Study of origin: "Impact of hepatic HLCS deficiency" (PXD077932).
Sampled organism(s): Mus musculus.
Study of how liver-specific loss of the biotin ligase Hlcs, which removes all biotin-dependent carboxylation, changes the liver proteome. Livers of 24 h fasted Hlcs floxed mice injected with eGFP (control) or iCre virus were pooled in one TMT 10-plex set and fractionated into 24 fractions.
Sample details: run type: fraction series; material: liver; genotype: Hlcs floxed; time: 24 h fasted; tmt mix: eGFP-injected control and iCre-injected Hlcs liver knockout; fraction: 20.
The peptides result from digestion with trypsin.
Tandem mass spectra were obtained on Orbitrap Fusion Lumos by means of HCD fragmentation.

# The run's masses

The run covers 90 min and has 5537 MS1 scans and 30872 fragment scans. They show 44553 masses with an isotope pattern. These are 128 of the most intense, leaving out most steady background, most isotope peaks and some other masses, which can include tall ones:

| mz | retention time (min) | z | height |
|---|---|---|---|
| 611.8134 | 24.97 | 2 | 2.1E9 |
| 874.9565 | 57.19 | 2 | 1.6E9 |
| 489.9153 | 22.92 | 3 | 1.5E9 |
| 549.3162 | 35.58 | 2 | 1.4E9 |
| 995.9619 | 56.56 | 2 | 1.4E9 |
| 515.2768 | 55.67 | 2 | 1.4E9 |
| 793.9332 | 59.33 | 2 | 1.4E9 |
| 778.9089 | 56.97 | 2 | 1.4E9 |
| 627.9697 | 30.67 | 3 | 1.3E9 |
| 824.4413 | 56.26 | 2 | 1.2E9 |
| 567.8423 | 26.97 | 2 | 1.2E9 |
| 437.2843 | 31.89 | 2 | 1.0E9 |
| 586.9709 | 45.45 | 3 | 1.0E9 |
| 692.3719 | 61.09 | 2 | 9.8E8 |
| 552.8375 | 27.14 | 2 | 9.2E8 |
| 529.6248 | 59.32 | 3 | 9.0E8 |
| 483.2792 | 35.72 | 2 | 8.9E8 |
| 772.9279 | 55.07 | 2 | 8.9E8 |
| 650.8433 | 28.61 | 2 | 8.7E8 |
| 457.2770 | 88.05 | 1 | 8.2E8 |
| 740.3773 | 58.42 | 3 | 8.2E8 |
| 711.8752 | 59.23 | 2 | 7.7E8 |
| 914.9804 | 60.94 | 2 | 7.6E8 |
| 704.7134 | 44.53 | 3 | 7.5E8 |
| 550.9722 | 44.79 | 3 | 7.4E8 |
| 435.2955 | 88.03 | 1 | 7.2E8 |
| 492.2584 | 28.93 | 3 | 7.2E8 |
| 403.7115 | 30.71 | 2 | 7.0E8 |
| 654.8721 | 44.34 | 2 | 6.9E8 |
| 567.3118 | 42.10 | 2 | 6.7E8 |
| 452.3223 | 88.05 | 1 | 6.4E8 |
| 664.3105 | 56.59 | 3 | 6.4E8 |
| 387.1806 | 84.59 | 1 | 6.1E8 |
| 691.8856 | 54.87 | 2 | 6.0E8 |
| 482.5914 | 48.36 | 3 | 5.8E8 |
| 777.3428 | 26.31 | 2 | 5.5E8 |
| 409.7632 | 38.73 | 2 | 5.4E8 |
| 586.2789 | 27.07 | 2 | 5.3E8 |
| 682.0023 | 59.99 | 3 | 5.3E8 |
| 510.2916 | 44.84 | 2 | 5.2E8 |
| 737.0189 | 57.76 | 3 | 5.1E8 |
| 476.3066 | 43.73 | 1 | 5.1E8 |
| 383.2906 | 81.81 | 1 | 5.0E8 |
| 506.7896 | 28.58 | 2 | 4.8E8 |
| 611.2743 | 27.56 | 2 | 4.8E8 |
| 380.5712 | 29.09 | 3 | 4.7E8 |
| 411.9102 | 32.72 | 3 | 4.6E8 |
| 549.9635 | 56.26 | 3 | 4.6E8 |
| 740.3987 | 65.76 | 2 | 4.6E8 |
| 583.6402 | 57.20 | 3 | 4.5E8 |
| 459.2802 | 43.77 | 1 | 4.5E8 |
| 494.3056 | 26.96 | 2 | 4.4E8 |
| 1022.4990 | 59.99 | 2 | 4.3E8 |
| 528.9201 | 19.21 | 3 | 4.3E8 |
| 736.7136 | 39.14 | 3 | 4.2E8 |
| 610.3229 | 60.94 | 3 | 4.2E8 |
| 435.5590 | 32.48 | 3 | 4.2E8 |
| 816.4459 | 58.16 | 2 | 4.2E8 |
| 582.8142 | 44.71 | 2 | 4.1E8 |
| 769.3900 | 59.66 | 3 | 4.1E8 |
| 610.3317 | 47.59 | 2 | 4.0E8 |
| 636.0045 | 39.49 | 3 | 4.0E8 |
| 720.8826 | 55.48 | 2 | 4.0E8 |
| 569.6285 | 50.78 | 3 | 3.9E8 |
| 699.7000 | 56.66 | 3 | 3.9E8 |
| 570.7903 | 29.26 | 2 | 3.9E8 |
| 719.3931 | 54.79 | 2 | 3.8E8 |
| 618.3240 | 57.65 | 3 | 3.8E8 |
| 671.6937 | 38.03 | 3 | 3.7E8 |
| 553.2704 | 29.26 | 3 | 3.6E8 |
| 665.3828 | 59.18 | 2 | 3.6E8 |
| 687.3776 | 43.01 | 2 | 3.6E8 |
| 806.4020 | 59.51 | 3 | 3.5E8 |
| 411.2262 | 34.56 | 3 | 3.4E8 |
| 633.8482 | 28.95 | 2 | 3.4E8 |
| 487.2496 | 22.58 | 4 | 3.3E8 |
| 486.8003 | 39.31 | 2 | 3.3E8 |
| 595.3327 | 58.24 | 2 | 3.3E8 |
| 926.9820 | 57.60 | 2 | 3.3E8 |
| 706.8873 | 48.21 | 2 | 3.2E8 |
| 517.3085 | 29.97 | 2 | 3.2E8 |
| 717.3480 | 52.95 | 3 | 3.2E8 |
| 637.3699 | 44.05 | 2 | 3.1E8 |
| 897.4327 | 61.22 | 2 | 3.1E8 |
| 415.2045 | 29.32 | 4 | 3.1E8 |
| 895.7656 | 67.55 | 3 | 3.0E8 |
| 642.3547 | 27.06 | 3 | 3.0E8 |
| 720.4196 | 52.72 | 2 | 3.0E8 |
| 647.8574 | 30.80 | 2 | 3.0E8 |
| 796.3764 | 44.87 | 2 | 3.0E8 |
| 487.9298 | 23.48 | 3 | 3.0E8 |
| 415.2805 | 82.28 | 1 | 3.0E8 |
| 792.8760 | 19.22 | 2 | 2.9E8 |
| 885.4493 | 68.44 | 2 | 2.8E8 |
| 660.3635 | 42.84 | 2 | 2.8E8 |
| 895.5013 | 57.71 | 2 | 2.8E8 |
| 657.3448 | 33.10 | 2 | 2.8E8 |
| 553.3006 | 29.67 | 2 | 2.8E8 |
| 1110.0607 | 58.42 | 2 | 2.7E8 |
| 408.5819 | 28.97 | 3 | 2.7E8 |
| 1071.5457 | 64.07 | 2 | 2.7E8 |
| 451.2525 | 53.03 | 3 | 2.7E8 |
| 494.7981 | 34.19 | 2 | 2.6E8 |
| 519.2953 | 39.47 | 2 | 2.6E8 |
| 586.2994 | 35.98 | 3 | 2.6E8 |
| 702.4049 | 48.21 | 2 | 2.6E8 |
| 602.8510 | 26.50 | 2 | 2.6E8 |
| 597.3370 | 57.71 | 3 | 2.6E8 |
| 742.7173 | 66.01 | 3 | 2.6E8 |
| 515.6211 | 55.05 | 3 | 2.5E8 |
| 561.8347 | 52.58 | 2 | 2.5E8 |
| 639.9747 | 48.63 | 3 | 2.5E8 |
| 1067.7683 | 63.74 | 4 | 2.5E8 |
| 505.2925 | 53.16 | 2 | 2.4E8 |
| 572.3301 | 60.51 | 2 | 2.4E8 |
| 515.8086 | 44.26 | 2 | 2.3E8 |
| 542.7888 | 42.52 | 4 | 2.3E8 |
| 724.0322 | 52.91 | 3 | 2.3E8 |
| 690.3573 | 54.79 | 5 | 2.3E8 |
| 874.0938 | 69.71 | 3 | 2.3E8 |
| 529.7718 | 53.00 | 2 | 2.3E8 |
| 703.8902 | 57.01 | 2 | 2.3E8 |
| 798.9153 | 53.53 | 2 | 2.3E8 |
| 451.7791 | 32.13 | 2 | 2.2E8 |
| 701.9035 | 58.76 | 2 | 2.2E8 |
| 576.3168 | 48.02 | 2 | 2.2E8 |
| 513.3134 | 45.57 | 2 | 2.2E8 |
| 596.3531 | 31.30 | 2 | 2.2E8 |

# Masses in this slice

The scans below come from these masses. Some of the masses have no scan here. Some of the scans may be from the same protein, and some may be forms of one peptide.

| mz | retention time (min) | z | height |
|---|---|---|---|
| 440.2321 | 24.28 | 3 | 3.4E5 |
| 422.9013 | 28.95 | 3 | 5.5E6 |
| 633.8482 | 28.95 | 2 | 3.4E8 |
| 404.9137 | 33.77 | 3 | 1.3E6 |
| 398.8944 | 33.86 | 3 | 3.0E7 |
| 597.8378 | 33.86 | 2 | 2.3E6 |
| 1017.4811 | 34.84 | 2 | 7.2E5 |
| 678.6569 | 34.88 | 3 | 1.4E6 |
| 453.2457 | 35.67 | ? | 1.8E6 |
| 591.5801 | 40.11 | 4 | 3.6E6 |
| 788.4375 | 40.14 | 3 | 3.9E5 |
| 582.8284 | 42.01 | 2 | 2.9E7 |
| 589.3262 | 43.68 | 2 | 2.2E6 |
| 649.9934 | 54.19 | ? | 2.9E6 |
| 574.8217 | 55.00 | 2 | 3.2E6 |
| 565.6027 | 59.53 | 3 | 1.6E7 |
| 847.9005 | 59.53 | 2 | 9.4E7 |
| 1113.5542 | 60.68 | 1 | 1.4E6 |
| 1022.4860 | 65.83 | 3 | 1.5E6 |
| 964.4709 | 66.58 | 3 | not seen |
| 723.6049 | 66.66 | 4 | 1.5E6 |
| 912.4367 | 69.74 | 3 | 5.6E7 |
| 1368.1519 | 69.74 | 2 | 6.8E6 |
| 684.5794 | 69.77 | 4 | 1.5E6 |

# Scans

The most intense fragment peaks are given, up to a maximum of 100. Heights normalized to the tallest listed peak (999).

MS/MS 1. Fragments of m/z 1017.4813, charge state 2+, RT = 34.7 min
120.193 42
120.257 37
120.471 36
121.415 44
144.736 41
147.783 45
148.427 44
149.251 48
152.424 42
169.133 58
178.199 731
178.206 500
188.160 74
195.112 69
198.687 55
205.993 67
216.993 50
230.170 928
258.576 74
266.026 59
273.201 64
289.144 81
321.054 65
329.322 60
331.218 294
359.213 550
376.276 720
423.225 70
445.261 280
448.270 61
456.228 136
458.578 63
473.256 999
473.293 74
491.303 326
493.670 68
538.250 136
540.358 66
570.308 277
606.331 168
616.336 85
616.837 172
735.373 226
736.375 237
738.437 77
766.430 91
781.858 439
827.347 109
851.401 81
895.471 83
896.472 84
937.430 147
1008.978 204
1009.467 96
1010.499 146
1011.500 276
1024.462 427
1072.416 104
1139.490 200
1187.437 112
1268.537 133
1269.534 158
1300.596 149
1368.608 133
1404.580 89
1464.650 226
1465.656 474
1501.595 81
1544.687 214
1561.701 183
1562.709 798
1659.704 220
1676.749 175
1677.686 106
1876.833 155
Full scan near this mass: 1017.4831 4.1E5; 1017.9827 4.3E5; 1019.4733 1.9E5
Likeliest peptide: [TMT6plex]-ENPPVEDSSDEDDK[TMT6plex], probability 99%
From: Dolichyl-diphosphooligosaccharide--protein glycosyltransferase subunit STT3B (Stt3b, Q3TDQ1)
Explained peaks: 473.256 = b(2); 230.170 = tag ion; 376.276 = y(1); 359.213 = b(1); 1024.462 = y(7); 491.303 = y(2); 331.218 = a(1); 445.261 = a(2); 570.308 = b(3); 735.373 = y(4); 1464.650 = y(11); 1544.687 = y(12)-NH3; 1139.490 = y(8); 1561.701 = y(12); 606.331 = y(3); 1269.534 = y(9) 13C; 937.430 = y(6); 1010.499 = b(7); 456.228 = b(2)-NH3; 538.250 = int. PPVED; 1268.537 = y(9); 766.430 = b(5); 896.472 = b(6) 13C; 895.471 = b(6); 738.437 = a(5); 473.293 = y(2)-H2O; 423.225 = int. PPVE; 195.112 = int. PP

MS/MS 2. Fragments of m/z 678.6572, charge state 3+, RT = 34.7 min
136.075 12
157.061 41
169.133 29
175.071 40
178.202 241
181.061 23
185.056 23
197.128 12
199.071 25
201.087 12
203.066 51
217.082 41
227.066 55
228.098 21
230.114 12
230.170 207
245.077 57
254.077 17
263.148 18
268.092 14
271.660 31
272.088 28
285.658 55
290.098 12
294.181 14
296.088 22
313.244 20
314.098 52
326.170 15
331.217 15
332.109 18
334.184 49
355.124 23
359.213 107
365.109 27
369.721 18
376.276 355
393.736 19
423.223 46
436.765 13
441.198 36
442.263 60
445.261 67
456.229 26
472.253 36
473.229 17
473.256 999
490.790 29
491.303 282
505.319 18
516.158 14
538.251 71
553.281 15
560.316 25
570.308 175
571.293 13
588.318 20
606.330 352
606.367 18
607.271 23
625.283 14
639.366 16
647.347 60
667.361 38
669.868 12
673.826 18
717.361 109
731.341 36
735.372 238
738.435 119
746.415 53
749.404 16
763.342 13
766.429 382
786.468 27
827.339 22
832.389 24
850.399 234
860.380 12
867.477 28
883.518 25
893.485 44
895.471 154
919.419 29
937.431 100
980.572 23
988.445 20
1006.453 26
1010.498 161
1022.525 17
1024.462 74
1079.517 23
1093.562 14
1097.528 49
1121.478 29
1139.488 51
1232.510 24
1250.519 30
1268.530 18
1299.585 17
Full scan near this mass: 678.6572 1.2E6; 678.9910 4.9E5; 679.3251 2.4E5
The same neutral mass as scan 1, in a different charge state and at about the same time. Recurring here: that scan's y(1), y(2), y(3), y(4), y(6), y(7), y(8) and y(9).
Likeliest peptide: [TMT6plex]-ENPPVEDSSDEDDK[TMT6plex], probability 99%
From: Dolichyl-diphosphooligosaccharide--protein glycosyltransferase subunit STT3B (Stt3b, Q3TDQ1)
Explained peaks: 473.256 = b(2); 766.429 = b(5); 376.276 = y(1); 606.330 = y(3); 491.303 = y(2); 735.372 = y(4); 850.399 = y(5); 230.170 = tag ion; 570.308 = b(3); 1010.498 = b(7); 895.471 = b(6); 738.435 = a(5); 717.361 = y(4)-H2O; 359.213 = b(1); 937.431 = y(6); 1024.462 = y(7); 538.251 = int. PPVED; 445.261 = a(2); 245.077 = int. ED; 227.066 = int. ED-H2O; 314.098 = int. EDS-H2O; 203.066 = int. DS; 1139.488 = y(8); 1097.528 = b(8); 423.223 = int. PPVE; 157.061 = int. SS-H2O; 217.082 = int. ED-CO; 175.071 = int. SS; 667.361 = b(4); 441.198 = int. PVED; 1250.519 = y(9)-H2O; 169.133 = int. PV-CO; 1121.478 = y(8)-H2O; 919.419 = y(6)-H2O; 272.088 = int. DSS-H2O; 867.477 = a(6); 456.229 = b(2)-NH3; 1006.453 = y(7)-H2O; 832.389 = y(5)-H2O; 185.056 = int. DS-H2O; 1079.517 = b(8)-H2O; 588.318 = y(3)-H2O; 1268.530 = y(9); 332.109 = int. EDS; 1299.585 = b(10); 639.366 = a(4); 749.404 = b(5)-NH3; 331.217 = a(1); 553.281 = b(3)-NH3; 326.170 = int. PVE; 625.283 = int. PPVEDS; 294.181 = int. PPV; 197.128 = int. PV; 290.098 = int. DSS

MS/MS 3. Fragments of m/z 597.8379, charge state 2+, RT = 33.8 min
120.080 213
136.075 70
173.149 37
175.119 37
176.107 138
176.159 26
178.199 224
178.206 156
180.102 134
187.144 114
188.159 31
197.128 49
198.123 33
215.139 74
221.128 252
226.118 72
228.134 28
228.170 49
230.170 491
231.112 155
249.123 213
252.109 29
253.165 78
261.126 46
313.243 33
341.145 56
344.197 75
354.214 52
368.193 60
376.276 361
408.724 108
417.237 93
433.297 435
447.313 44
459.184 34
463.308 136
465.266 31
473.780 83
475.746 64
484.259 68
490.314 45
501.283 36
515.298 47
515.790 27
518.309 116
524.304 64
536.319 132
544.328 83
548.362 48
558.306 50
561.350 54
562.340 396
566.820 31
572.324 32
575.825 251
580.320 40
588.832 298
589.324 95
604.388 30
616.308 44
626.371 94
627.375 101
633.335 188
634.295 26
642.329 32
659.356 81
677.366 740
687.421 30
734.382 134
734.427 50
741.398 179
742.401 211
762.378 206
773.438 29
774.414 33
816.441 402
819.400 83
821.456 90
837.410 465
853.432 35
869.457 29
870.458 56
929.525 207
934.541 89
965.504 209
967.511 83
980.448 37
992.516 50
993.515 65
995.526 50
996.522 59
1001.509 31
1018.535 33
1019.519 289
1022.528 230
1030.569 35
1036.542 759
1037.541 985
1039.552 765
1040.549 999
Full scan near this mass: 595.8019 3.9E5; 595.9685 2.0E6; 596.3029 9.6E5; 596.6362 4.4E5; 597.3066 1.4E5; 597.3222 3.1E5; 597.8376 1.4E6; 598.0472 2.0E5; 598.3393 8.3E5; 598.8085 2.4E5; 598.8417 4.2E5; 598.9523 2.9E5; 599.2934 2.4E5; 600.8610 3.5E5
Likeliest peptide: FTLRDEGK[TMT6plex], probability 99%
From: Eukaryotic peptide chain release factor GTP-binding subunit ERF3A (Gspt1, Q8R050) (or a close relative)
Explained peaks: 677.366 = y(4); 230.170 = tag ion; 433.297 = y(2); 816.441 = y(5)-NH3; 562.340 = y(3); 376.276 = y(1); 588.832 = precursor-H2O++; 221.128 = a(2); 249.123 = b(2); 120.080 = immonium F; 929.525 = y(6)-NH3; 762.378 = b(6); 633.335 = b(5); 231.112 = b(2)-H2O; 734.382 = a(6); 518.309 = b(4); 408.724 = y(5)-NH3++; 589.324 = precursor-NH3++; 417.237 = y(5)++; 473.780 = y(6)++; 819.400 = b(7); 544.328 = y(3)-H2O; 659.356 = y(4)-H2O; 344.197 = b(3)-H2O; 524.304 = y(7)++; 515.298 = y(7)-H2O++; 490.314 = a(4); 616.308 = b(5)-NH3; 501.283 = b(4)-NH3; 1030.569 = y(7)-NH3; 465.266 = y(6)-NH3++; 515.790 = y(7)-NH3++

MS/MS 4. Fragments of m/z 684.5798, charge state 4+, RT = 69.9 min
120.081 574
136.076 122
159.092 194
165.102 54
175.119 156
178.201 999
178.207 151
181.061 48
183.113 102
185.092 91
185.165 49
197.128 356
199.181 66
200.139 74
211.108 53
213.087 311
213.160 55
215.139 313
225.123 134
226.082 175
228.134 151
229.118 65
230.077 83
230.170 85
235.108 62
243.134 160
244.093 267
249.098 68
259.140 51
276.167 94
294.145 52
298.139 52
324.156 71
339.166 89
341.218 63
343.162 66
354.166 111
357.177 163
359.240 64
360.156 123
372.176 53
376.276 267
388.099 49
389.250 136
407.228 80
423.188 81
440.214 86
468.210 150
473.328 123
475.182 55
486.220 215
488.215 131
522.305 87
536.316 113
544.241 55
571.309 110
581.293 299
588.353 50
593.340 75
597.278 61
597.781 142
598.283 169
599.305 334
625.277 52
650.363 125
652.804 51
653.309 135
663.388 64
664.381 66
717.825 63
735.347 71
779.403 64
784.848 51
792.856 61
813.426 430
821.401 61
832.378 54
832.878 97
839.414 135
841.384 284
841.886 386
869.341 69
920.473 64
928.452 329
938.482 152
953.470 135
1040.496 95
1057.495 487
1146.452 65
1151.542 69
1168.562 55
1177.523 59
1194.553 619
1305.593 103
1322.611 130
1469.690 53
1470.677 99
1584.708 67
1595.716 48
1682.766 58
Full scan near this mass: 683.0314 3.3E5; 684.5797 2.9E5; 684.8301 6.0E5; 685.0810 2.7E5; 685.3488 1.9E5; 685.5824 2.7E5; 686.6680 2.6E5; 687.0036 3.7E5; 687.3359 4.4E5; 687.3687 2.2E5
Likeliest peptide: EIENLILNDPDFQHEDYNFLTR, probability 99%
From: Peroxisomal acyl-coenzyme A oxidase 1 (Acox1, Q9R0H0)
Explained peaks: 1194.553 = y(9); 120.081 = immonium F; 1057.495 = y(8); 813.426 = y(6); 841.886 = y(13)++ 13C; 599.305 = b(5); 928.452 = y(7); 215.139 = a(2); 213.087 = int. DP; 581.293 = b(5)-H2O; 841.384 = y(13)++; 244.093 = int. EN; 486.220 = b(4); 226.082 = int. EN-H2O; 598.283 = y(9)++ 13C; 357.177 = int. IEN; 243.134 = b(2); 175.119 = y(1); 228.134 = int. NL; 468.210 = b(4)-H2O; 597.781 = y(9)++; 389.250 = y(3); 225.123 = b(2)-H2O; 488.215 = int. PDFQ; 1322.611 = y(10); 650.363 = y(5); 360.156 = int. PDF; 136.076 = immonium Y; 536.316 = y(4); 354.166 = b(3)-H2O; 571.309 = a(5); 1305.593 = y(10)-NH3; 832.878 = y(13)-NH3++; 276.167 = y(2); 185.092 = int. DP-CO; 339.166 = int. IEN-H2O; 440.214 = int. LNDP; 230.077 = int. ND; 200.139 = int. NL-CO; 735.347 = y(11)++; 1584.708 = y(12); 343.162 = int. LND; 341.218 = int. NLI; 792.856 = y(12)++; 1177.523 = y(9)-NH3; 475.182 = int. DPDF; 832.378 = y(13)-H2O++; 1469.690 = y(11); 372.176 = b(3); 625.277 = int. PDFQH; 259.140 = y(2)-NH3; 652.804 = y(10)-H2O++

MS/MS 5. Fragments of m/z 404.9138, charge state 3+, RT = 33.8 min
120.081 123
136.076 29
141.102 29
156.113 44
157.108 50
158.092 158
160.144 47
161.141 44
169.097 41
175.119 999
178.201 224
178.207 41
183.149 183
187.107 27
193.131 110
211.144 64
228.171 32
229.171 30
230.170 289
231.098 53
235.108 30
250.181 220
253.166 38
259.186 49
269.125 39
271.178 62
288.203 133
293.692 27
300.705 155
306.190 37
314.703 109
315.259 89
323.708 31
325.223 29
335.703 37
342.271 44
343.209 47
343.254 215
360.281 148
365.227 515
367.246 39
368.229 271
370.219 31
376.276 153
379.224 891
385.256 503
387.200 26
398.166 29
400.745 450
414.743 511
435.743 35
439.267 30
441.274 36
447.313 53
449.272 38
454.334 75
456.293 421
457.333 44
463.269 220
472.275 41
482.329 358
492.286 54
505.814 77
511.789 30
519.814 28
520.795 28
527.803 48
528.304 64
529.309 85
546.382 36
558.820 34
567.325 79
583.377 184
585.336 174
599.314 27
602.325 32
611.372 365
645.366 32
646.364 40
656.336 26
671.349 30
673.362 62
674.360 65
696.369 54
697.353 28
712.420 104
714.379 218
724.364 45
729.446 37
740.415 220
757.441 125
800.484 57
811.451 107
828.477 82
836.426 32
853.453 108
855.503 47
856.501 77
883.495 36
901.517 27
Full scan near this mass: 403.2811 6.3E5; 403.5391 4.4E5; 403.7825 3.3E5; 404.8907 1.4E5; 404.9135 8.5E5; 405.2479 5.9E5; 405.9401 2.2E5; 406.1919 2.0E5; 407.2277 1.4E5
Likeliest peptide: [TMT6plex]-LREEAPLR, probability 99%
From: LEM domain-containing protein 2 (Lemd2, Q6DVA0)
Explained peaks: 175.119 = y(1); 379.224 = b(4)++; 414.743 = b(5)++; 385.256 = y(3); 456.293 = y(4); 611.372 = b(3)-NH3; 482.329 = b(2)-NH3; 230.170 = tag ion; 368.229 = y(3)-NH3; 250.181 = b(2)++; 740.415 = b(4)-NH3; 463.269 = b(6)++; 714.379 = y(6); 343.254 = b(1); 183.149 = int. PL-CO; 585.336 = y(5); 158.092 = y(1)-NH3; 288.203 = y(2); 757.441 = b(4); 193.131 = y(3)++; 314.703 = b(3)++; 853.453 = y(7)-NH3; 811.451 = b(5)-NH3; 315.259 = a(1); 828.477 = b(5); 567.325 = y(5)-H2O; 211.144 = int. PL; 271.178 = y(2)-NH3; 800.484 = a(5); 696.369 = y(6)-H2O; 157.108 = y(1)-H2O; 169.097 = int. AP; 367.246 = y(3)-H2O; 306.190 = b(3)-NH3++; 729.446 = a(4); 435.743 = y(7)++; 370.219 = b(4)-H2O++; 439.267 = y(4)-NH3; 141.102 = int. AP-CO; 697.353 = y(6)-NH3; 519.814 = b(7)++

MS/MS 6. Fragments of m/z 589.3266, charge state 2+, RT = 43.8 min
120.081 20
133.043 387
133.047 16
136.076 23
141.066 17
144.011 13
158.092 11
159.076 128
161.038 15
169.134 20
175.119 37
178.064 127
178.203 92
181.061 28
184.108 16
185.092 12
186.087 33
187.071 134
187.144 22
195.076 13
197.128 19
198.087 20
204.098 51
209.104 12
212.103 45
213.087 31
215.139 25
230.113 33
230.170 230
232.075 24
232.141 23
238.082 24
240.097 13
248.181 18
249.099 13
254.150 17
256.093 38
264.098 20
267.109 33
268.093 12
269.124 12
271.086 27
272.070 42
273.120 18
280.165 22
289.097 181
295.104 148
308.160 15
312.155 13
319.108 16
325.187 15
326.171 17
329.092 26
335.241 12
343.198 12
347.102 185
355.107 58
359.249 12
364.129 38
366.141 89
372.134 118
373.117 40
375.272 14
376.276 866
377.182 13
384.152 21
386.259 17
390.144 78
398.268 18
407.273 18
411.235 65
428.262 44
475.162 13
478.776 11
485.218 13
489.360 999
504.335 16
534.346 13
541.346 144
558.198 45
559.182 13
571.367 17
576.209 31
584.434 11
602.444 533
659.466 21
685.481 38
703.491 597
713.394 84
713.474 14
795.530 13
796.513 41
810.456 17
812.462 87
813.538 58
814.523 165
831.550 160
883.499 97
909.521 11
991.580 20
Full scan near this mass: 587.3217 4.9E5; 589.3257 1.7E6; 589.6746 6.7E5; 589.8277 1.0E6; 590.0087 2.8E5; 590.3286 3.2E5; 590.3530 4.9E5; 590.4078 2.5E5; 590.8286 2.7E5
Likeliest peptide: DAC[Carbamidomethyl]QTLLK[TMT6plex], probability 99%
From: Aldehyde oxidase 1 (Aox1, O54754)
Explained peaks: 489.360 = y(2); 376.276 = y(1); 703.491 = y(4); 602.444 = y(3); 133.043 = immonium C(cam); 230.170 = tag ion; 347.102 = b(3); 289.097 = int. C[Carbamidomethyl]Q; 814.523 = y(5)-NH3; 831.550 = y(5); 187.071 = b(2); 159.076 = a(2); 372.134 = int. C[Carbamidomethyl]QT-H2O; 390.144 = int. C[Carbamidomethyl]QT; 813.538 = y(5)-H2O; 558.198 = b(5)-H2O; 212.103 = int. QT-H2O; 685.481 = y(4)-H2O; 230.113 = int. QT; 576.209 = b(5); 329.092 = b(3)-H2O; 215.139 = int. TL; 232.075 = int. AC[Carbamidomethyl]; 187.144 = int. TL-CO; 991.580 = y(6); 197.128 = int. TL-H2O; 407.273 = y(5)-H2O++; 319.108 = a(3); 325.187 = int. QTL-H2O; 559.182 = b(5)-NH3; 475.162 = b(4); 343.198 = int. QTL; 359.249 = y(1)-NH3; 584.434 = y(3)-H2O

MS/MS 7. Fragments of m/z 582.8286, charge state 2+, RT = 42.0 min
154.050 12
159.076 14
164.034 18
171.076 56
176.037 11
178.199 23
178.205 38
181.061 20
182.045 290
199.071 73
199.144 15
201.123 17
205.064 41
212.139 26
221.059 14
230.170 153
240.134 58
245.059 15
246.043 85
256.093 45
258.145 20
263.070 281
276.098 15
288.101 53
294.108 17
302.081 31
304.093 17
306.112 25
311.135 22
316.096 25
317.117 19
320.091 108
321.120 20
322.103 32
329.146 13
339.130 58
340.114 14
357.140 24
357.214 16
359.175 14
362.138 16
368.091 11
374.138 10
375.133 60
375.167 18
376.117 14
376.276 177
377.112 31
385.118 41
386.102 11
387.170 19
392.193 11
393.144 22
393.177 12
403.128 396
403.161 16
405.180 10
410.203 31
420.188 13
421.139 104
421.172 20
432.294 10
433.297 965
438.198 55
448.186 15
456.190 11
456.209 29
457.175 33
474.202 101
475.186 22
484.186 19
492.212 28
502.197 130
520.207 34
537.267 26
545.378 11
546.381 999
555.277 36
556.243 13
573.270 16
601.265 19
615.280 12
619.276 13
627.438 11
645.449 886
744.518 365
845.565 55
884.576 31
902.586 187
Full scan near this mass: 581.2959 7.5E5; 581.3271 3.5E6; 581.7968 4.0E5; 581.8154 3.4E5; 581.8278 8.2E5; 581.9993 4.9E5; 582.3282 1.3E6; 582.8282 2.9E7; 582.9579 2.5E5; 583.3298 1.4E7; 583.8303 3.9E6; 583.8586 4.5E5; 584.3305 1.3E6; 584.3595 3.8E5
Likeliest peptide: DM[Oxidation]GTVVLGK[TMT6plex], probability 99%
From: Eukaryotic peptide chain release factor GTP-binding subunit ERF3A (Gspt1, Q8R050) (or a close relative)
Explained peaks: 546.381 = y(3); 433.297 = y(2); 645.449 = y(4); 403.128 = b(4)-H2O; 744.518 = y(5); 263.070 = b(2); 902.586 = y(7); 376.276 = y(1); 230.170 = tag ion; 502.197 = b(5)-H2O; 320.091 = b(3); 421.139 = b(4); 199.071 = b(2)-CH4SO; 240.134 = int. GTV-H2O; 845.565 = y(6); 288.101 = int. M[Oxidation]GT-H2O; 256.093 = b(3)-CH4SO; 205.064 = int. M[Oxidation]G; 555.277 = b(6)-CH4SO; 520.207 = b(5); 302.081 = b(3)-H2O; 884.576 = y(7)-H2O; 456.209 = b(5)-CH4SO; 492.212 = a(5); 306.112 = int. M[Oxidation]GT; 357.140 = b(4)-CH4SO; 393.144 = a(4); 258.145 = int. GTV; 601.265 = b(6)-H2O; 201.123 = int. TV; 357.214 = int. GTVV; 245.059 = b(2)-H2O; 199.144 = int. VV; 159.076 = int. GT; 619.276 = b(6); 627.438 = y(4)-H2O; 405.180 = int. M[Oxidation]GTV

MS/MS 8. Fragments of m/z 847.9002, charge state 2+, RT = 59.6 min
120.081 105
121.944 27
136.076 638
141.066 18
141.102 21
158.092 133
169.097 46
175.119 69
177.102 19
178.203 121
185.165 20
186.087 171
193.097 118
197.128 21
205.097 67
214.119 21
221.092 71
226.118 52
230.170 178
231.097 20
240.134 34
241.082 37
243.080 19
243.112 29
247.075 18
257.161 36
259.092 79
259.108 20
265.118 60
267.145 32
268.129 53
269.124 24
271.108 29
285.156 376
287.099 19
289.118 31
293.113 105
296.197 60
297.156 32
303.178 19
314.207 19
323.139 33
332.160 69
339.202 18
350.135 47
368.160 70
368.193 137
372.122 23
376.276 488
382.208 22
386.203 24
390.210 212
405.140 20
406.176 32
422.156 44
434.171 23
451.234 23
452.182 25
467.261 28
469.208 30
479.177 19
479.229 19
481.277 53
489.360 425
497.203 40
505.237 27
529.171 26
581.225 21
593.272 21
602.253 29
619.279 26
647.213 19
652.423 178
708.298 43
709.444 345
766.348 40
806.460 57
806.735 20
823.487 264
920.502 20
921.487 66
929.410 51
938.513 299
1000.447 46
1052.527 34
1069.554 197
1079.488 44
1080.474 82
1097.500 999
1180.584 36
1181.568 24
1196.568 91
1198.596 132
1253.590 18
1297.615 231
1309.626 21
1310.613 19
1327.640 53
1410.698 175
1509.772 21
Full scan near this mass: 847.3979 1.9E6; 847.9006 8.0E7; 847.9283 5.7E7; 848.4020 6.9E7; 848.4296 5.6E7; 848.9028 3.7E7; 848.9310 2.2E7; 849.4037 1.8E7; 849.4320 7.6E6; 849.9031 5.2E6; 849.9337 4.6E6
Likeliest peptide: FGYEEMDNGYLK[TMT6plex], probability 99%
From: Peroxisomal acyl-coenzyme A oxidase 1 (Acox1, Q9R0H0)
Explained peaks: 136.076 = immonium Y; 376.276 = y(1); 489.360 = y(2); 709.444 = y(4); 938.513 = y(6); 823.487 = y(5); 1069.554 = y(7); 652.423 = y(3); 230.170 = tag ion; 1198.596 = y(8); 193.097 = int. GY-CO; 293.113 = int. YE; 120.081 = immonium F; 259.092 = int. EE; 221.092 = int. GY; 368.160 = b(3); 205.097 = b(2); 921.487 = y(6)-NH3; 265.118 = int. YE-CO; 806.460 = y(5)-NH3; 1327.640 = y(9); 350.135 = int. GYE; 422.156 = int. YEE; 497.203 = b(4); 241.082 = int. EE-H2O; 1180.584 = y(8)-H2O; 1052.527 = y(7)-NH3; 469.208 = a(4); 1181.568 = y(8)-NH3; 1309.626 = y(9)-H2O; 920.502 = y(6)-H2O; 231.097 = int. EE-CO; 479.177 = int. GYEE; 177.102 = a(2); 287.099 = int. DNG; 1310.613 = y(9)-NH3; 247.075 = int. MD

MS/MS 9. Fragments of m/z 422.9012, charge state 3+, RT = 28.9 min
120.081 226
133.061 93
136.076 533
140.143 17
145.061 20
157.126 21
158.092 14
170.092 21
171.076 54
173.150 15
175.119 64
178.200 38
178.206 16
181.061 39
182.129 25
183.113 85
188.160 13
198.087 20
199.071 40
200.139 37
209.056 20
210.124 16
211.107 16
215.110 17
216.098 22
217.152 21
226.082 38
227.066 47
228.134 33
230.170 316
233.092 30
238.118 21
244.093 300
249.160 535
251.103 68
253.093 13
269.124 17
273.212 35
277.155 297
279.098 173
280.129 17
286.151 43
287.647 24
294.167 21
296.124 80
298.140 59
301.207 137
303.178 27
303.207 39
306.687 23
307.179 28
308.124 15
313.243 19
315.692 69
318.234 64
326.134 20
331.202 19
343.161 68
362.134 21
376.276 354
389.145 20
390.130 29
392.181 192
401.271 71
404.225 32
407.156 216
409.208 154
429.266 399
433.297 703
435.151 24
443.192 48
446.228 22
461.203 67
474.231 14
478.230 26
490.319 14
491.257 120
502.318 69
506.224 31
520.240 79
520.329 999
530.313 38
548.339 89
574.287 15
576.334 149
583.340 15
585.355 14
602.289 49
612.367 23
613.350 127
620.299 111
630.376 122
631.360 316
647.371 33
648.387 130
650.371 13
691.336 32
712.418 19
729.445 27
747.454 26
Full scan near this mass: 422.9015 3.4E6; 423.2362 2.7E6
Likeliest peptide: IYDQVQSGK[TMT6plex], probability 99%
From: Peroxisomal acyl-coenzyme A oxidase 1 (Acox1, Q9R0H0)
Explained peaks: 520.329 = y(3); 433.297 = y(2); 249.160 = a(2); 136.076 = immonium Y; 376.276 = y(1); 631.360 = y(4)-NH3; 230.170 = tag ion; 244.093 = int. DQ; 277.155 = b(2); 407.156 = int. YDQ; 392.181 = b(3); 279.098 = int. YD; 648.387 = y(4); 630.376 = y(4)-H2O; 520.240 = b(4); 315.692 = y(4)-H2O++; 502.318 = y(3)-H2O; 343.161 = int. DQV; 251.103 = int. YD-CO; 200.139 = int. QV-CO; 228.134 = int. QV; 506.224 = int. YDQV; 729.445 = y(5)-H2O; 747.454 = y(5); 216.098 = int. QS; 217.152 = y(2)++; 198.087 = int. QS-H2O; 145.061 = int. SG

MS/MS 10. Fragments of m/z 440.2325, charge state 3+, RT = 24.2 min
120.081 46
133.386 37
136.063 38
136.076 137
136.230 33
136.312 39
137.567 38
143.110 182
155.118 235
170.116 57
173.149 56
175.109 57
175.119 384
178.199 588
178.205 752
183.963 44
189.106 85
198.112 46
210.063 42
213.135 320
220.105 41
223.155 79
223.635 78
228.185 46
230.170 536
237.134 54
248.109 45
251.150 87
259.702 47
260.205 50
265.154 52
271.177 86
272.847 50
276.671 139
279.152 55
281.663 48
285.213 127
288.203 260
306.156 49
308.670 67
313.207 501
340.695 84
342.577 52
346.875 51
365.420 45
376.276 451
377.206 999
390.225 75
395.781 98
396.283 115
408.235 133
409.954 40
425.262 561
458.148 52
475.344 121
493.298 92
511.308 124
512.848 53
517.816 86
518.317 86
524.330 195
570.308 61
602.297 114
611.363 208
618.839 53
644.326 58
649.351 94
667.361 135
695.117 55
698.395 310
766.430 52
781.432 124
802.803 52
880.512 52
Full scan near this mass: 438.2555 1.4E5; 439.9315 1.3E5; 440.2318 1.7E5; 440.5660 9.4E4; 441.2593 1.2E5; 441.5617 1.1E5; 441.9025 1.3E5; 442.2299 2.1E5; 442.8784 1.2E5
Likeliest peptide: [TMT6plex]-M[Oxidation]PM[Oxidation]SSVHLR, probability 99%
From: Aldehyde oxidase 1 (Aox1, O54754)
Explained peaks: 377.206 = b(1); 425.262 = y(3); 230.170 = tag ion; 175.119 = y(1); 213.135 = y(3)++; 698.395 = y(6); 288.203 = y(2); 611.363 = y(5); 524.330 = y(4); 408.235 = y(3)-NH3; 781.432 = y(7)-CH4SO; 271.177 = y(2)-NH3; 340.695 = y(6)-H2O++; 644.326 = b(4)-CH4SO

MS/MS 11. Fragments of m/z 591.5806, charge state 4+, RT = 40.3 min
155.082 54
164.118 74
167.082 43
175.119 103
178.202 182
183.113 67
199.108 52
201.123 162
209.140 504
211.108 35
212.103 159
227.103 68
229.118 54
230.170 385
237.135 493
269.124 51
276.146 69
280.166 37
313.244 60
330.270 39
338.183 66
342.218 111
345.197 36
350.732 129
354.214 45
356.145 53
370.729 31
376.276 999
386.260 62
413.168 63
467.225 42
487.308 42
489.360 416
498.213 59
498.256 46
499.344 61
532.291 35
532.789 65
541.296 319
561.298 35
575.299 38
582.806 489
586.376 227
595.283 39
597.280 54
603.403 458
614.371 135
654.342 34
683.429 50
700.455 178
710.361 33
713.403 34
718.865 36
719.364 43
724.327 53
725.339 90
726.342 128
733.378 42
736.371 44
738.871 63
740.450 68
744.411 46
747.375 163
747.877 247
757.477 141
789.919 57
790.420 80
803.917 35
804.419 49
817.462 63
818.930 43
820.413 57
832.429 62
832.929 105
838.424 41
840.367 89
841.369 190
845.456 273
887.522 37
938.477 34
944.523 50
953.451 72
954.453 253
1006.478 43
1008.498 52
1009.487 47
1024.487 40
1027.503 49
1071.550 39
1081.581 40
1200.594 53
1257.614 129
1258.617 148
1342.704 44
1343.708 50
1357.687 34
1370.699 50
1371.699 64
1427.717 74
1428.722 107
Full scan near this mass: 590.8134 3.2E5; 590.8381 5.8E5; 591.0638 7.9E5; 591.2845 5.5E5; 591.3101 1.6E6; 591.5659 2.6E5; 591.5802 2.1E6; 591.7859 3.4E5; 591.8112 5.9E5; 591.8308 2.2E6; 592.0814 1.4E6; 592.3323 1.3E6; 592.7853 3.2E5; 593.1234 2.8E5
Likeliest peptide: HVTEQEK[TMT6plex]PEEGLGPNIK[TMT6plex], probability 99%
From: Dolichyl-diphosphooligosaccharide--protein glycosyltransferase subunit STT3B (Stt3b, Q3TDQ1)
Explained peaks: 376.276 = y(1); 209.140 = a(2); 237.135 = b(2); 603.403 = y(3); 489.360 = y(2); 230.170 = tag ion; 541.296 = b(7)++; 747.877 = b(11)++ 13C; 586.376 = y(3)-NH3; 700.455 = y(4); 747.375 = b(11)++; 201.123 = int. VT; 212.103 = int. PN; 757.477 = y(5); 350.732 = y(4)++; 342.218 = y(4)-NH3++; 832.929 = b(13)++ 13C; 227.103 = int. PE; 740.450 = y(5)-NH3; 183.113 = int. VT-H2O; 338.183 = b(3); 413.168 = int. PEEG; 832.429 = b(13)++; 155.082 = int. GP; 724.327 = b(6); 356.145 = int. PEE; 199.108 = int. PE-CO; 269.124 = int. GPN; 683.429 = y(4)-NH3; 804.419 = b(12)++ 13C; 744.411 = int. EQEK[TMT6plex]; 719.364 = b(10)++ 13C; 467.225 = b(4); 487.308 = int. EK[TMT6plex]; 1081.581 = b(7); 595.283 = b(5); 718.865 = b(10)++; 803.917 = b(12)++; 532.291 = b(7)-H2O++; 654.342 = b(9)++; 713.403 = int. EK[TMT6plex]PE; 370.729 = y(5)-NH3++

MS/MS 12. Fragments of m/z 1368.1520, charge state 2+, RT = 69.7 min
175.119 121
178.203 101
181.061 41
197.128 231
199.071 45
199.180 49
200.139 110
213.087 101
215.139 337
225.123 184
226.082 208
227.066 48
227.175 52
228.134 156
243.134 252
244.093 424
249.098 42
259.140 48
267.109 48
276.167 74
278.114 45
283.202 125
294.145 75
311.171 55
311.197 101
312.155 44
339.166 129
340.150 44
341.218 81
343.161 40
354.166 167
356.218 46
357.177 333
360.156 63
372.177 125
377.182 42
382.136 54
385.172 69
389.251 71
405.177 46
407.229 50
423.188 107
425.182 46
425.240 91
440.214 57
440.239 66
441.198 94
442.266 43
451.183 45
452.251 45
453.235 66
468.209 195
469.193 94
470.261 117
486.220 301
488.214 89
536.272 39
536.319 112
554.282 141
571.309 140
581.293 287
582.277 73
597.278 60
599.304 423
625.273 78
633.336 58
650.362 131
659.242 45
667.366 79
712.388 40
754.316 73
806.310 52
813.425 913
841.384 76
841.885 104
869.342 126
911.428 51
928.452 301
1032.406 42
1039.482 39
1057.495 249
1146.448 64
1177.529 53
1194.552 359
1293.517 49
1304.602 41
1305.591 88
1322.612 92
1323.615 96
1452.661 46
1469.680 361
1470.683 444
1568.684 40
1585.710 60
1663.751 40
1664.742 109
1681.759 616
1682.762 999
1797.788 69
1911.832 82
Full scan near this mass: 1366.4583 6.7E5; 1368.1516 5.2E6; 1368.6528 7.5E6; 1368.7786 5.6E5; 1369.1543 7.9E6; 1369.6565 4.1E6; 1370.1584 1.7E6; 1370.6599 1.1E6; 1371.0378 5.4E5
The same neutral mass as scan 4, at another charge and at about the same time. Shared peaks include that scan's y(5), y(6), y(7), y(8), y(9), y(10), y(11) and y(13)++.
Likeliest peptide: EIENLILNDPDFQHEDYNFLTR, probability 99%
From: Peroxisomal acyl-coenzyme A oxidase 1 (Acox1, Q9R0H0)
Explained peaks: 1682.762 = y(13) 13C; 813.425 = y(6); 1681.759 = y(13); 1470.683 = y(11) 13C; 244.093 = int. EN; 599.304 = b(5); 1469.680 = y(11); 1194.552 = y(9); 215.139 = a(2); 357.177 = int. IEN; 928.452 = y(7); 486.220 = b(4); 581.293 = b(5)-H2O; 243.134 = b(2); 1057.495 = y(8); 226.082 = int. EN-H2O; 468.209 = b(4)-H2O; 225.123 = b(2)-H2O; 354.166 = b(3)-H2O; 228.134 = int. NL; 571.309 = a(5); 650.362 = y(5); 339.166 = int. IEN-H2O; 372.177 = b(3); 175.119 = y(1); 470.261 = int. IENL; 536.319 = y(4); 200.139 = int. NL-CO; 1664.742 = y(13)-NH3; 841.885 = y(13)++ 13C; 213.087 = int. DP; 1323.615 = y(10) 13C; 469.193 = b(4)-NH3; 1322.612 = y(10); 488.214 = int. PDFQ; 1305.591 = y(10)-NH3; 341.218 = int. NLI; 625.273 = int. PDFQH; 841.384 = y(13)++; 276.167 = y(2); 582.277 = b(5)-NH3; 754.316 = int. PDFQHE; 389.251 = y(3); 360.156 = int. PDF; 633.336 = y(5)-NH3; 440.214 = int. LNDP; 382.136 = int. HED; 1177.529 = y(9)-NH3; 227.175 = int. LI; 911.428 = y(7)-NH3; 199.180 = int. LI-CO; 259.140 = y(2)-NH3; 267.109 = int. HE; 1452.661 = y(11)-NH3; 425.182 = int. YNF; 278.114 = int. YN; 249.098 = int. HE-H2O; 1304.602 = y(10)-H2O; 343.161 = int. LND; 712.388 = b(6); 1663.751 = y(13)-H2O; 1039.482 = y(8)-H2O

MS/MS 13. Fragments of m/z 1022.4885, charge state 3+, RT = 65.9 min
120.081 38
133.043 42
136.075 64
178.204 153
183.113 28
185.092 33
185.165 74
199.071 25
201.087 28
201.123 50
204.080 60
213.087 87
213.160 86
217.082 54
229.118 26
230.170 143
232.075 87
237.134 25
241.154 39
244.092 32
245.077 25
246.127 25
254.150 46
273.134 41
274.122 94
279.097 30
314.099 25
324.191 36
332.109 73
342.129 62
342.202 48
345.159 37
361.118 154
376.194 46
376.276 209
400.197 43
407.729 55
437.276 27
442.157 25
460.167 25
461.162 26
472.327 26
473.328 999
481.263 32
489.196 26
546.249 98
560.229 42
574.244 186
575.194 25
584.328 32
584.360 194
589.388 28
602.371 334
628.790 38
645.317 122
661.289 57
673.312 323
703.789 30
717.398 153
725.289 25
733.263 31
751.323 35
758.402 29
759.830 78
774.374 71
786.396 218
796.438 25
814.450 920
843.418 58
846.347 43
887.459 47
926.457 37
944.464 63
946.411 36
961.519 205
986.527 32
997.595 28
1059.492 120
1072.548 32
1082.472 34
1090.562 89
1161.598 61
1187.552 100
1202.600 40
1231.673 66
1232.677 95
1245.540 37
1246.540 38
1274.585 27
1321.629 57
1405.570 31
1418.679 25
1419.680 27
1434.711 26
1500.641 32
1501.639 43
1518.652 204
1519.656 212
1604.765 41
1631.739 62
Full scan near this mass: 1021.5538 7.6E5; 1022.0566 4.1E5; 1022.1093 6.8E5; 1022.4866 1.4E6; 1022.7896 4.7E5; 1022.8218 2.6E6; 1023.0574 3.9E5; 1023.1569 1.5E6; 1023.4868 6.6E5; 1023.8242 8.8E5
Likeliest peptide: LC[Carbamidomethyl]YHVLGTDQSEDILC[Carbamidomethyl]AEFPDEPK[TMT6plex], probability 99%
From: Prolyl endopeptidase (Prep, Q9QUR6)
Explained peaks: 473.328 = y(2); 814.450 = y(5); 602.371 = y(3); 673.312 = b(5); 786.396 = b(6); 1519.656 = b(13) 13C; 376.276 = y(1); 961.519 = y(6); 1518.652 = b(13); 584.360 = y(3)-H2O; 574.244 = b(4); 361.118 = int. C[Carbamidomethyl]AE; 717.398 = y(4); 230.170 = tag ion; 645.317 = a(5); 1059.492 = b(9); 1187.552 = b(10); 546.249 = a(4); 274.122 = b(2); 1090.562 = y(7); 232.075 = int. C[Carbamidomethyl]A; 213.087 = int. PD; 213.160 = int. VL; 759.830 = b(13)++; 185.165 = int. VL-CO; 332.109 = int. SED; 136.075 = immonium Y; 944.464 = b(8); 342.129 = int. PDE; 1631.739 = b(14); 1161.598 = y(8); 204.080 = int. C[Carbamidomethyl]A-CO; 843.418 = b(7); 1321.629 = y(9); 407.729 = y(5)++; 217.082 = int. TD; 201.123 = int. DI-CO; 342.202 = int. DIL; 1501.639 = b(13)-NH3; 400.197 = int. YHV; 133.043 = immonium C(cam); 560.229 = int. C[Carbamidomethyl]YHV; 120.081 = immonium F; 628.790 = b(11)-H2O++; 926.457 = b(8)-H2O; 345.159 = int. LC[Carbamidomethyl]A; 751.323 = b(13)-NH3++; 185.092 = int. PD-CO; 1500.641 = b(13)-H2O; 244.092 = int. DQ; 1072.548 = y(7)-H2O; 481.263 = y(6)++; 758.402 = a(6); 201.087 = int. AE; 1274.585 = b(11); 461.162 = int. C[Carbamidomethyl]YH; 489.196 = int. EFPD; 1434.711 = y(10); 229.118 = int. DI; 460.167 = int. DQSE; 199.071 = int. TD-H2O; 314.099 = int. SED-H2O; 237.134 = int. HV; 246.127 = a(2); 245.077 = int. ED; 796.438 = y(5)-H2O

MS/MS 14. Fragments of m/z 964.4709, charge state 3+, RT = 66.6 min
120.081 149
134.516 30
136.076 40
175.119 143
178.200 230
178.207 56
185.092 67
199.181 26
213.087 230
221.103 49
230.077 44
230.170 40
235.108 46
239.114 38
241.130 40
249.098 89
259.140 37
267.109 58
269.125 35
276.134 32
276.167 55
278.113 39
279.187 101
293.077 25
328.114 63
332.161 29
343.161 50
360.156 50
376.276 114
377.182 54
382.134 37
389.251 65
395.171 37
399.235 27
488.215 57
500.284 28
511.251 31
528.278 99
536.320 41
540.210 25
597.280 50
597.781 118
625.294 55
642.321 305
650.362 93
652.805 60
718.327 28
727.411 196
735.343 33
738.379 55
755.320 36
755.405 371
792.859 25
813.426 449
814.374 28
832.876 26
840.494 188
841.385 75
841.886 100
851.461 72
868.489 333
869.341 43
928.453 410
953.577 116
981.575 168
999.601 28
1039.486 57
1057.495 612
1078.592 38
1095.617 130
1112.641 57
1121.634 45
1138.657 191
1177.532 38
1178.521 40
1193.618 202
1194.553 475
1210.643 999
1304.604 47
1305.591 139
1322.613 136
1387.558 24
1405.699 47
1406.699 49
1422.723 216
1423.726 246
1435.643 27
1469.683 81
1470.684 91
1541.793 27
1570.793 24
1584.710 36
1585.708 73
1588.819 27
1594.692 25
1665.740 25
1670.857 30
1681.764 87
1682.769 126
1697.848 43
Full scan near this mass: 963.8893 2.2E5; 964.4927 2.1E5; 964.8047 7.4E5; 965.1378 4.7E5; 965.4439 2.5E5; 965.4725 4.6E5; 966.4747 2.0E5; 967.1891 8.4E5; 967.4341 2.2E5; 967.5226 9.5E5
Relative to scan 4, the neutral mass is about 156.10 Da heavier. The peaks in common include scan 4's y(9), y(9)++, y(10), y(11), y(11)++, y(12), y(12)++ and y(13)++. Moved by the same mass: scan 4's b(2) to 399.235 (b(3) here), b(3) to 528.278 (b(4) here), b(4) to 642.321 (b(5) here), b(5) to 755.405 (b(6) here).
Likeliest peptide: REIENLILNDPDFQHEDYNFLTR, probability 99%
From: Peroxisomal acyl-coenzyme A oxidase 1 (Acox1, Q9R0H0)
Explained peaks: 1210.643 = b(10); 1057.495 = y(8); 1194.553 = y(9); 813.426 = y(6); 928.453 = y(7); 755.405 = b(6); 868.489 = b(7); 642.321 = b(5); 1423.726 = b(12) 13C; 213.087 = int. DP; 1422.723 = b(12); 1193.618 = b(10)-NH3; 727.411 = a(6); 840.494 = a(7); 981.575 = b(8); 120.081 = immonium F; 175.119 = y(1); 1305.591 = y(10)-NH3; 1322.613 = y(10); 1095.617 = b(9); 1682.769 = y(13) 13C; 597.781 = y(9)++; 953.577 = a(8); 841.886 = y(13)++ 13C; 528.278 = b(4); 650.362 = y(5); 1470.684 = y(11) 13C; 249.098 = int. HE-H2O; 1681.764 = y(13); 1469.683 = y(11); 841.385 = y(13)++; 851.461 = b(7)-NH3; 185.092 = int. DP-CO; 389.251 = y(3); 328.114 = int. DPD; 652.805 = y(10)-H2O++; 267.109 = int. HE; 1039.486 = y(8)-H2O; 488.215 = int. PDFQ; 738.379 = b(6)-NH3; 276.167 = y(2); 625.294 = b(5)-NH3; 360.156 = int. PDF; 343.161 = int. LND; 1406.699 = b(12)-NH3 13C; 1405.699 = b(12)-NH3; 1304.604 = y(10)-H2O; 230.077 = int. ND; 1697.848 = b(14); 536.320 = y(4); 136.076 = immonium Y; 278.113 = int. YN; 1078.592 = b(9)-NH3; 1177.532 = y(9)-NH3; 239.114 = int. HE-CO; 259.140 = y(2)-NH3; 382.134 = int. HED; 395.171 = int. QHE; 1584.710 = y(12); 269.125 = b(2)-NH3; 735.343 = y(11)++; 276.134 = int. FQ; 511.251 = b(4)-NH3; 500.284 = a(4); 399.235 = b(3); 832.876 = y(13)-NH3++; 540.210 = int. DYNF; 792.859 = y(12)++

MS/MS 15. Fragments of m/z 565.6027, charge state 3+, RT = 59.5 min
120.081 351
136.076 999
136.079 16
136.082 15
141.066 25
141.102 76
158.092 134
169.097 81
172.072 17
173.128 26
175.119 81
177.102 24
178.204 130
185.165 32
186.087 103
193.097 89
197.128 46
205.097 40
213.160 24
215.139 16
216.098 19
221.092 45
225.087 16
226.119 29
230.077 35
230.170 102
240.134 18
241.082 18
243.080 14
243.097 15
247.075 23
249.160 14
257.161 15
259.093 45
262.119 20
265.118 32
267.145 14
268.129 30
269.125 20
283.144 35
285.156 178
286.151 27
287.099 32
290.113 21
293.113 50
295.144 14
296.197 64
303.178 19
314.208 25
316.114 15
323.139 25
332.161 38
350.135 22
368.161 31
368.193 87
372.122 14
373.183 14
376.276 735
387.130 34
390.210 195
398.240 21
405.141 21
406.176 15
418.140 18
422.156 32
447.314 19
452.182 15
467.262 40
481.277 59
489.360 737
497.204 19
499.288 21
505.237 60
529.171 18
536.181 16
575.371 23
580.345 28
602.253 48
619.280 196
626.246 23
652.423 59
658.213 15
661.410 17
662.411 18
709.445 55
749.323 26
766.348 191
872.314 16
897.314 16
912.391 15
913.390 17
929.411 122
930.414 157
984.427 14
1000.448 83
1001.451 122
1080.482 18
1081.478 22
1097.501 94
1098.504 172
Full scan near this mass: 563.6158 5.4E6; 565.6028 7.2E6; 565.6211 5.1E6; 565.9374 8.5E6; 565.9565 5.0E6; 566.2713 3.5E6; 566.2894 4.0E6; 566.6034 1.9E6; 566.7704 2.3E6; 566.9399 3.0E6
The same neutral mass as scan 8, at another charge and at about the same time. Shared peaks include that scan's b(2), b(3), b(4), y(1), y(2), y(3) and y(4).
Likeliest peptide: FGYEEMDNGYLK[TMT6plex], probability 99%
From: Peroxisomal acyl-coenzyme A oxidase 1 (Acox1, Q9R0H0)
Explained peaks: 136.076 = immonium Y; 489.360 = y(2); 376.276 = y(1); 120.081 = immonium F; 230.170 = tag ion; 193.097 = int. GY-CO; 652.423 = y(3); 709.445 = y(4); 293.113 = int. YE; 259.093 = int. EE; 221.092 = int. GY; 205.097 = b(2); 230.077 = int. DN; 287.099 = int. DNG; 422.156 = int. YEE; 265.118 = int. YE-CO; 368.161 = b(3); 177.102 = a(2); 626.246 = b(5); 247.075 = int. MD; 350.135 = int. GYE; 497.204 = b(4); 418.140 = int. MDNG; 241.082 = int. EE-H2O; 172.072 = int. NG; 872.314 = b(7)

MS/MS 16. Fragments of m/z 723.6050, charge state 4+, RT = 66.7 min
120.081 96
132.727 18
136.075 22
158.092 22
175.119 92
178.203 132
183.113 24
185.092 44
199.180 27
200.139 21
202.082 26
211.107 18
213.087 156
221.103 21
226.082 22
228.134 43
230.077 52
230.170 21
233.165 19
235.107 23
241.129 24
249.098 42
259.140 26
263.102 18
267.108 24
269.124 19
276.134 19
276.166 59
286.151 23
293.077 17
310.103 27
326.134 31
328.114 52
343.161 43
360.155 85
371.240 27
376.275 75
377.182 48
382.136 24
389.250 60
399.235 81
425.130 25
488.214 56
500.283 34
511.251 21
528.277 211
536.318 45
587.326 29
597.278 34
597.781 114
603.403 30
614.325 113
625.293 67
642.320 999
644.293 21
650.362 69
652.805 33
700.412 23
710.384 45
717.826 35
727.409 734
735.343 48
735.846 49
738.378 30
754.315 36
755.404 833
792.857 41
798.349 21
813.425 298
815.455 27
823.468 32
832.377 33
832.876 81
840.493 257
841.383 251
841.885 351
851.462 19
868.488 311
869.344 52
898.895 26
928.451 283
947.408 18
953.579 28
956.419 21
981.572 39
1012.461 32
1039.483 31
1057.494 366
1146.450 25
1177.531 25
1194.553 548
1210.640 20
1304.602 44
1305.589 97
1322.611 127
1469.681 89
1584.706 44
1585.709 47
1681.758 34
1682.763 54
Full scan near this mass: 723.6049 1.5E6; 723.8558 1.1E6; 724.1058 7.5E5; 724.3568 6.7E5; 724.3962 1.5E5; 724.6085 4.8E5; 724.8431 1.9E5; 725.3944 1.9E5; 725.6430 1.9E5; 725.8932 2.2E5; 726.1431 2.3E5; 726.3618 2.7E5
The same neutral mass as scan 14, in a different charge state and at about the same time. Recurring here: scan 14's y(9)++, y(10), y(11), y(11)++, y(12), y(12)++, y(13) and y(13)++.
Likeliest peptide: REIENLILNDPDFQHEDYNFLTR, probability 99%
From: Peroxisomal acyl-coenzyme A oxidase 1 (Acox1, Q9R0H0)
Explained peaks: 642.320 = b(5); 755.404 = b(6); 727.409 = a(6); 1194.553 = y(9); 1057.494 = y(8); 841.885 = y(13)++ 13C; 868.488 = b(7); 813.425 = y(6); 928.451 = y(7); 840.493 = a(7); 841.383 = y(13)++; 528.277 = b(4); 213.087 = int. DP; 1322.611 = y(10); 597.781 = y(9)++; 614.325 = a(5); 1305.589 = y(10)-NH3; 120.081 = immonium F; 175.119 = y(1); 1469.681 = y(11); 360.155 = int. PDF; 832.876 = y(13)-NH3++; 399.235 = b(3); 650.362 = y(5); 625.293 = b(5)-NH3; 389.250 = y(3); 276.166 = y(2); 488.214 = int. PDFQ; 1682.763 = y(13) 13C; 230.077 = int. ND; 328.114 = int. DPD; 735.846 = y(11)++ 13C; 735.343 = y(11)++; 1585.709 = y(12) 13C; 536.318 = y(4); 185.092 = int. DP-CO; 1304.602 = y(10)-H2O; 1584.706 = y(12); 343.161 = int. LND; 228.134 = int. NL; 249.098 = int. HE-H2O; 792.857 = y(12)++; 981.572 = b(8); 754.315 = int. PDFQHE; 500.283 = a(4); 1681.758 = y(13); 832.377 = y(13)-H2O++; 652.805 = y(10)-H2O++; 1012.461 = y(16)++; 1039.483 = y(8)-H2O; 738.378 = b(6)-NH3; 953.579 = a(8); 371.240 = a(3); 202.082 = int. ND-CO; 259.140 = y(2)-NH3; 898.895 = y(14)++; 1177.531 = y(9)-NH3; 267.108 = int. HE; 382.136 = int. HED; 286.151 = b(2); 235.107 = int. DF-CO; 158.092 = y(1)-NH3; 136.075 = immonium Y; 511.251 = b(4)-NH3; 200.139 = int. NL-CO; 1210.640 = b(10); 269.124 = b(2)-NH3; 276.134 = int. FQ; 851.462 = b(7)-NH3; 263.102 = int. DF; 947.408 = y(15)-NH3++

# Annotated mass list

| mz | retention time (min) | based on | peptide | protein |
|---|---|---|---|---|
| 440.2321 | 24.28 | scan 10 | [TMT6plex]-M[Oxidation]PM[Oxidation]SSVHLR | Aox1 |
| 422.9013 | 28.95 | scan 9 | IYDQVQSGK[TMT6plex] | Acox1 |
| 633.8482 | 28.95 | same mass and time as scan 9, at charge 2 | IYDQVQSGK[TMT6plex] | Acox1 |
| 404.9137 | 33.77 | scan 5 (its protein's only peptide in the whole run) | [TMT6plex]-LREEAPLR | Lemd2 (rests on one peptide) |
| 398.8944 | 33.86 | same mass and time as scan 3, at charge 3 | FTLRDEGK[TMT6plex] | Gspt1 (or a close relative) |
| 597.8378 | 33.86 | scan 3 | FTLRDEGK[TMT6plex] | Gspt1 (or a close relative) |
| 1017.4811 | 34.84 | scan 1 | [TMT6plex]-ENPPVEDSSDEDDK[TMT6plex] | Stt3b |
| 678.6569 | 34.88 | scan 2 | [TMT6plex]-ENPPVEDSSDEDDK[TMT6plex] | Stt3b |
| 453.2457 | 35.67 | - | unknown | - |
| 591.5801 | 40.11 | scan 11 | HVTEQEK[TMT6plex]PEEGLGPNIK[TMT6plex] | Stt3b |
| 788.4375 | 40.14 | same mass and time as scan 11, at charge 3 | HVTEQEK[TMT6plex]PEEGLGPNIK[TMT6plex] | Stt3b |
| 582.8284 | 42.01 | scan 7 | DM[Oxidation]GTVVLGK[TMT6plex] | Gspt1 (or a close relative) |
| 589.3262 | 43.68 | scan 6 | DAC[Carbamidomethyl]QTLLK[TMT6plex] | Aox1 |
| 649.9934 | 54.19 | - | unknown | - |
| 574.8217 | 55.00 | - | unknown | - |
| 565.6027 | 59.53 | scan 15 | FGYEEMDNGYLK[TMT6plex] | Acox1 |
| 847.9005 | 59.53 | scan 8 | FGYEEMDNGYLK[TMT6plex] | Acox1 |
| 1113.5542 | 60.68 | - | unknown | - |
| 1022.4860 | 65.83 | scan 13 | LC[Carbamidomethyl]YHVLGTDQSEDILC[Carbamidomethyl]AEFPDEPK[TMT6plex] | Prep |
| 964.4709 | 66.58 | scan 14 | REIENLILNDPDFQHEDYNFLTR | Acox1 |
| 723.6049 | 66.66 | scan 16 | REIENLILNDPDFQHEDYNFLTR | Acox1 |
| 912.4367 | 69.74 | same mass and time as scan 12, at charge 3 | EIENLILNDPDFQHEDYNFLTR | Acox1 |
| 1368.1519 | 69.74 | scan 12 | EIENLILNDPDFQHEDYNFLTR | Acox1 |
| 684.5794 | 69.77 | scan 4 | EIENLILNDPDFQHEDYNFLTR | Acox1 |

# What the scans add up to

- Scans 1, 2 and 11: 2 peptides of Dolichyl-diphosphooligosaccharide--protein glycosyltransferase subunit STT3B (Stt3b, Q3TDQ1). These scans cover residues 488-501 and 517-533 of its 823 residues.
- Scans 3 and 7: 2 peptides of Eukaryotic peptide chain release factor GTP-binding subunit ERF3A (Gspt1, Q8R050). These scans cover residues 449-457 and 614-621 of its 636 residues. Each could also come from a close relative.
- Scans 4, 8, 9, 12, 14, 15 and 16: 4 peptides of Peroxisomal acyl-coenzyme A oxidase 1 (Acox1, Q9R0H0). These scans cover residues 34-56, 230-241 and 438-446 of its 661 residues.
- Scans 6 and 10: 2 peptides of Aldehyde oxidase 1 (Aox1, O54754). These scans cover residues 1060-1068 and 1096-1103 of its 1333 residues.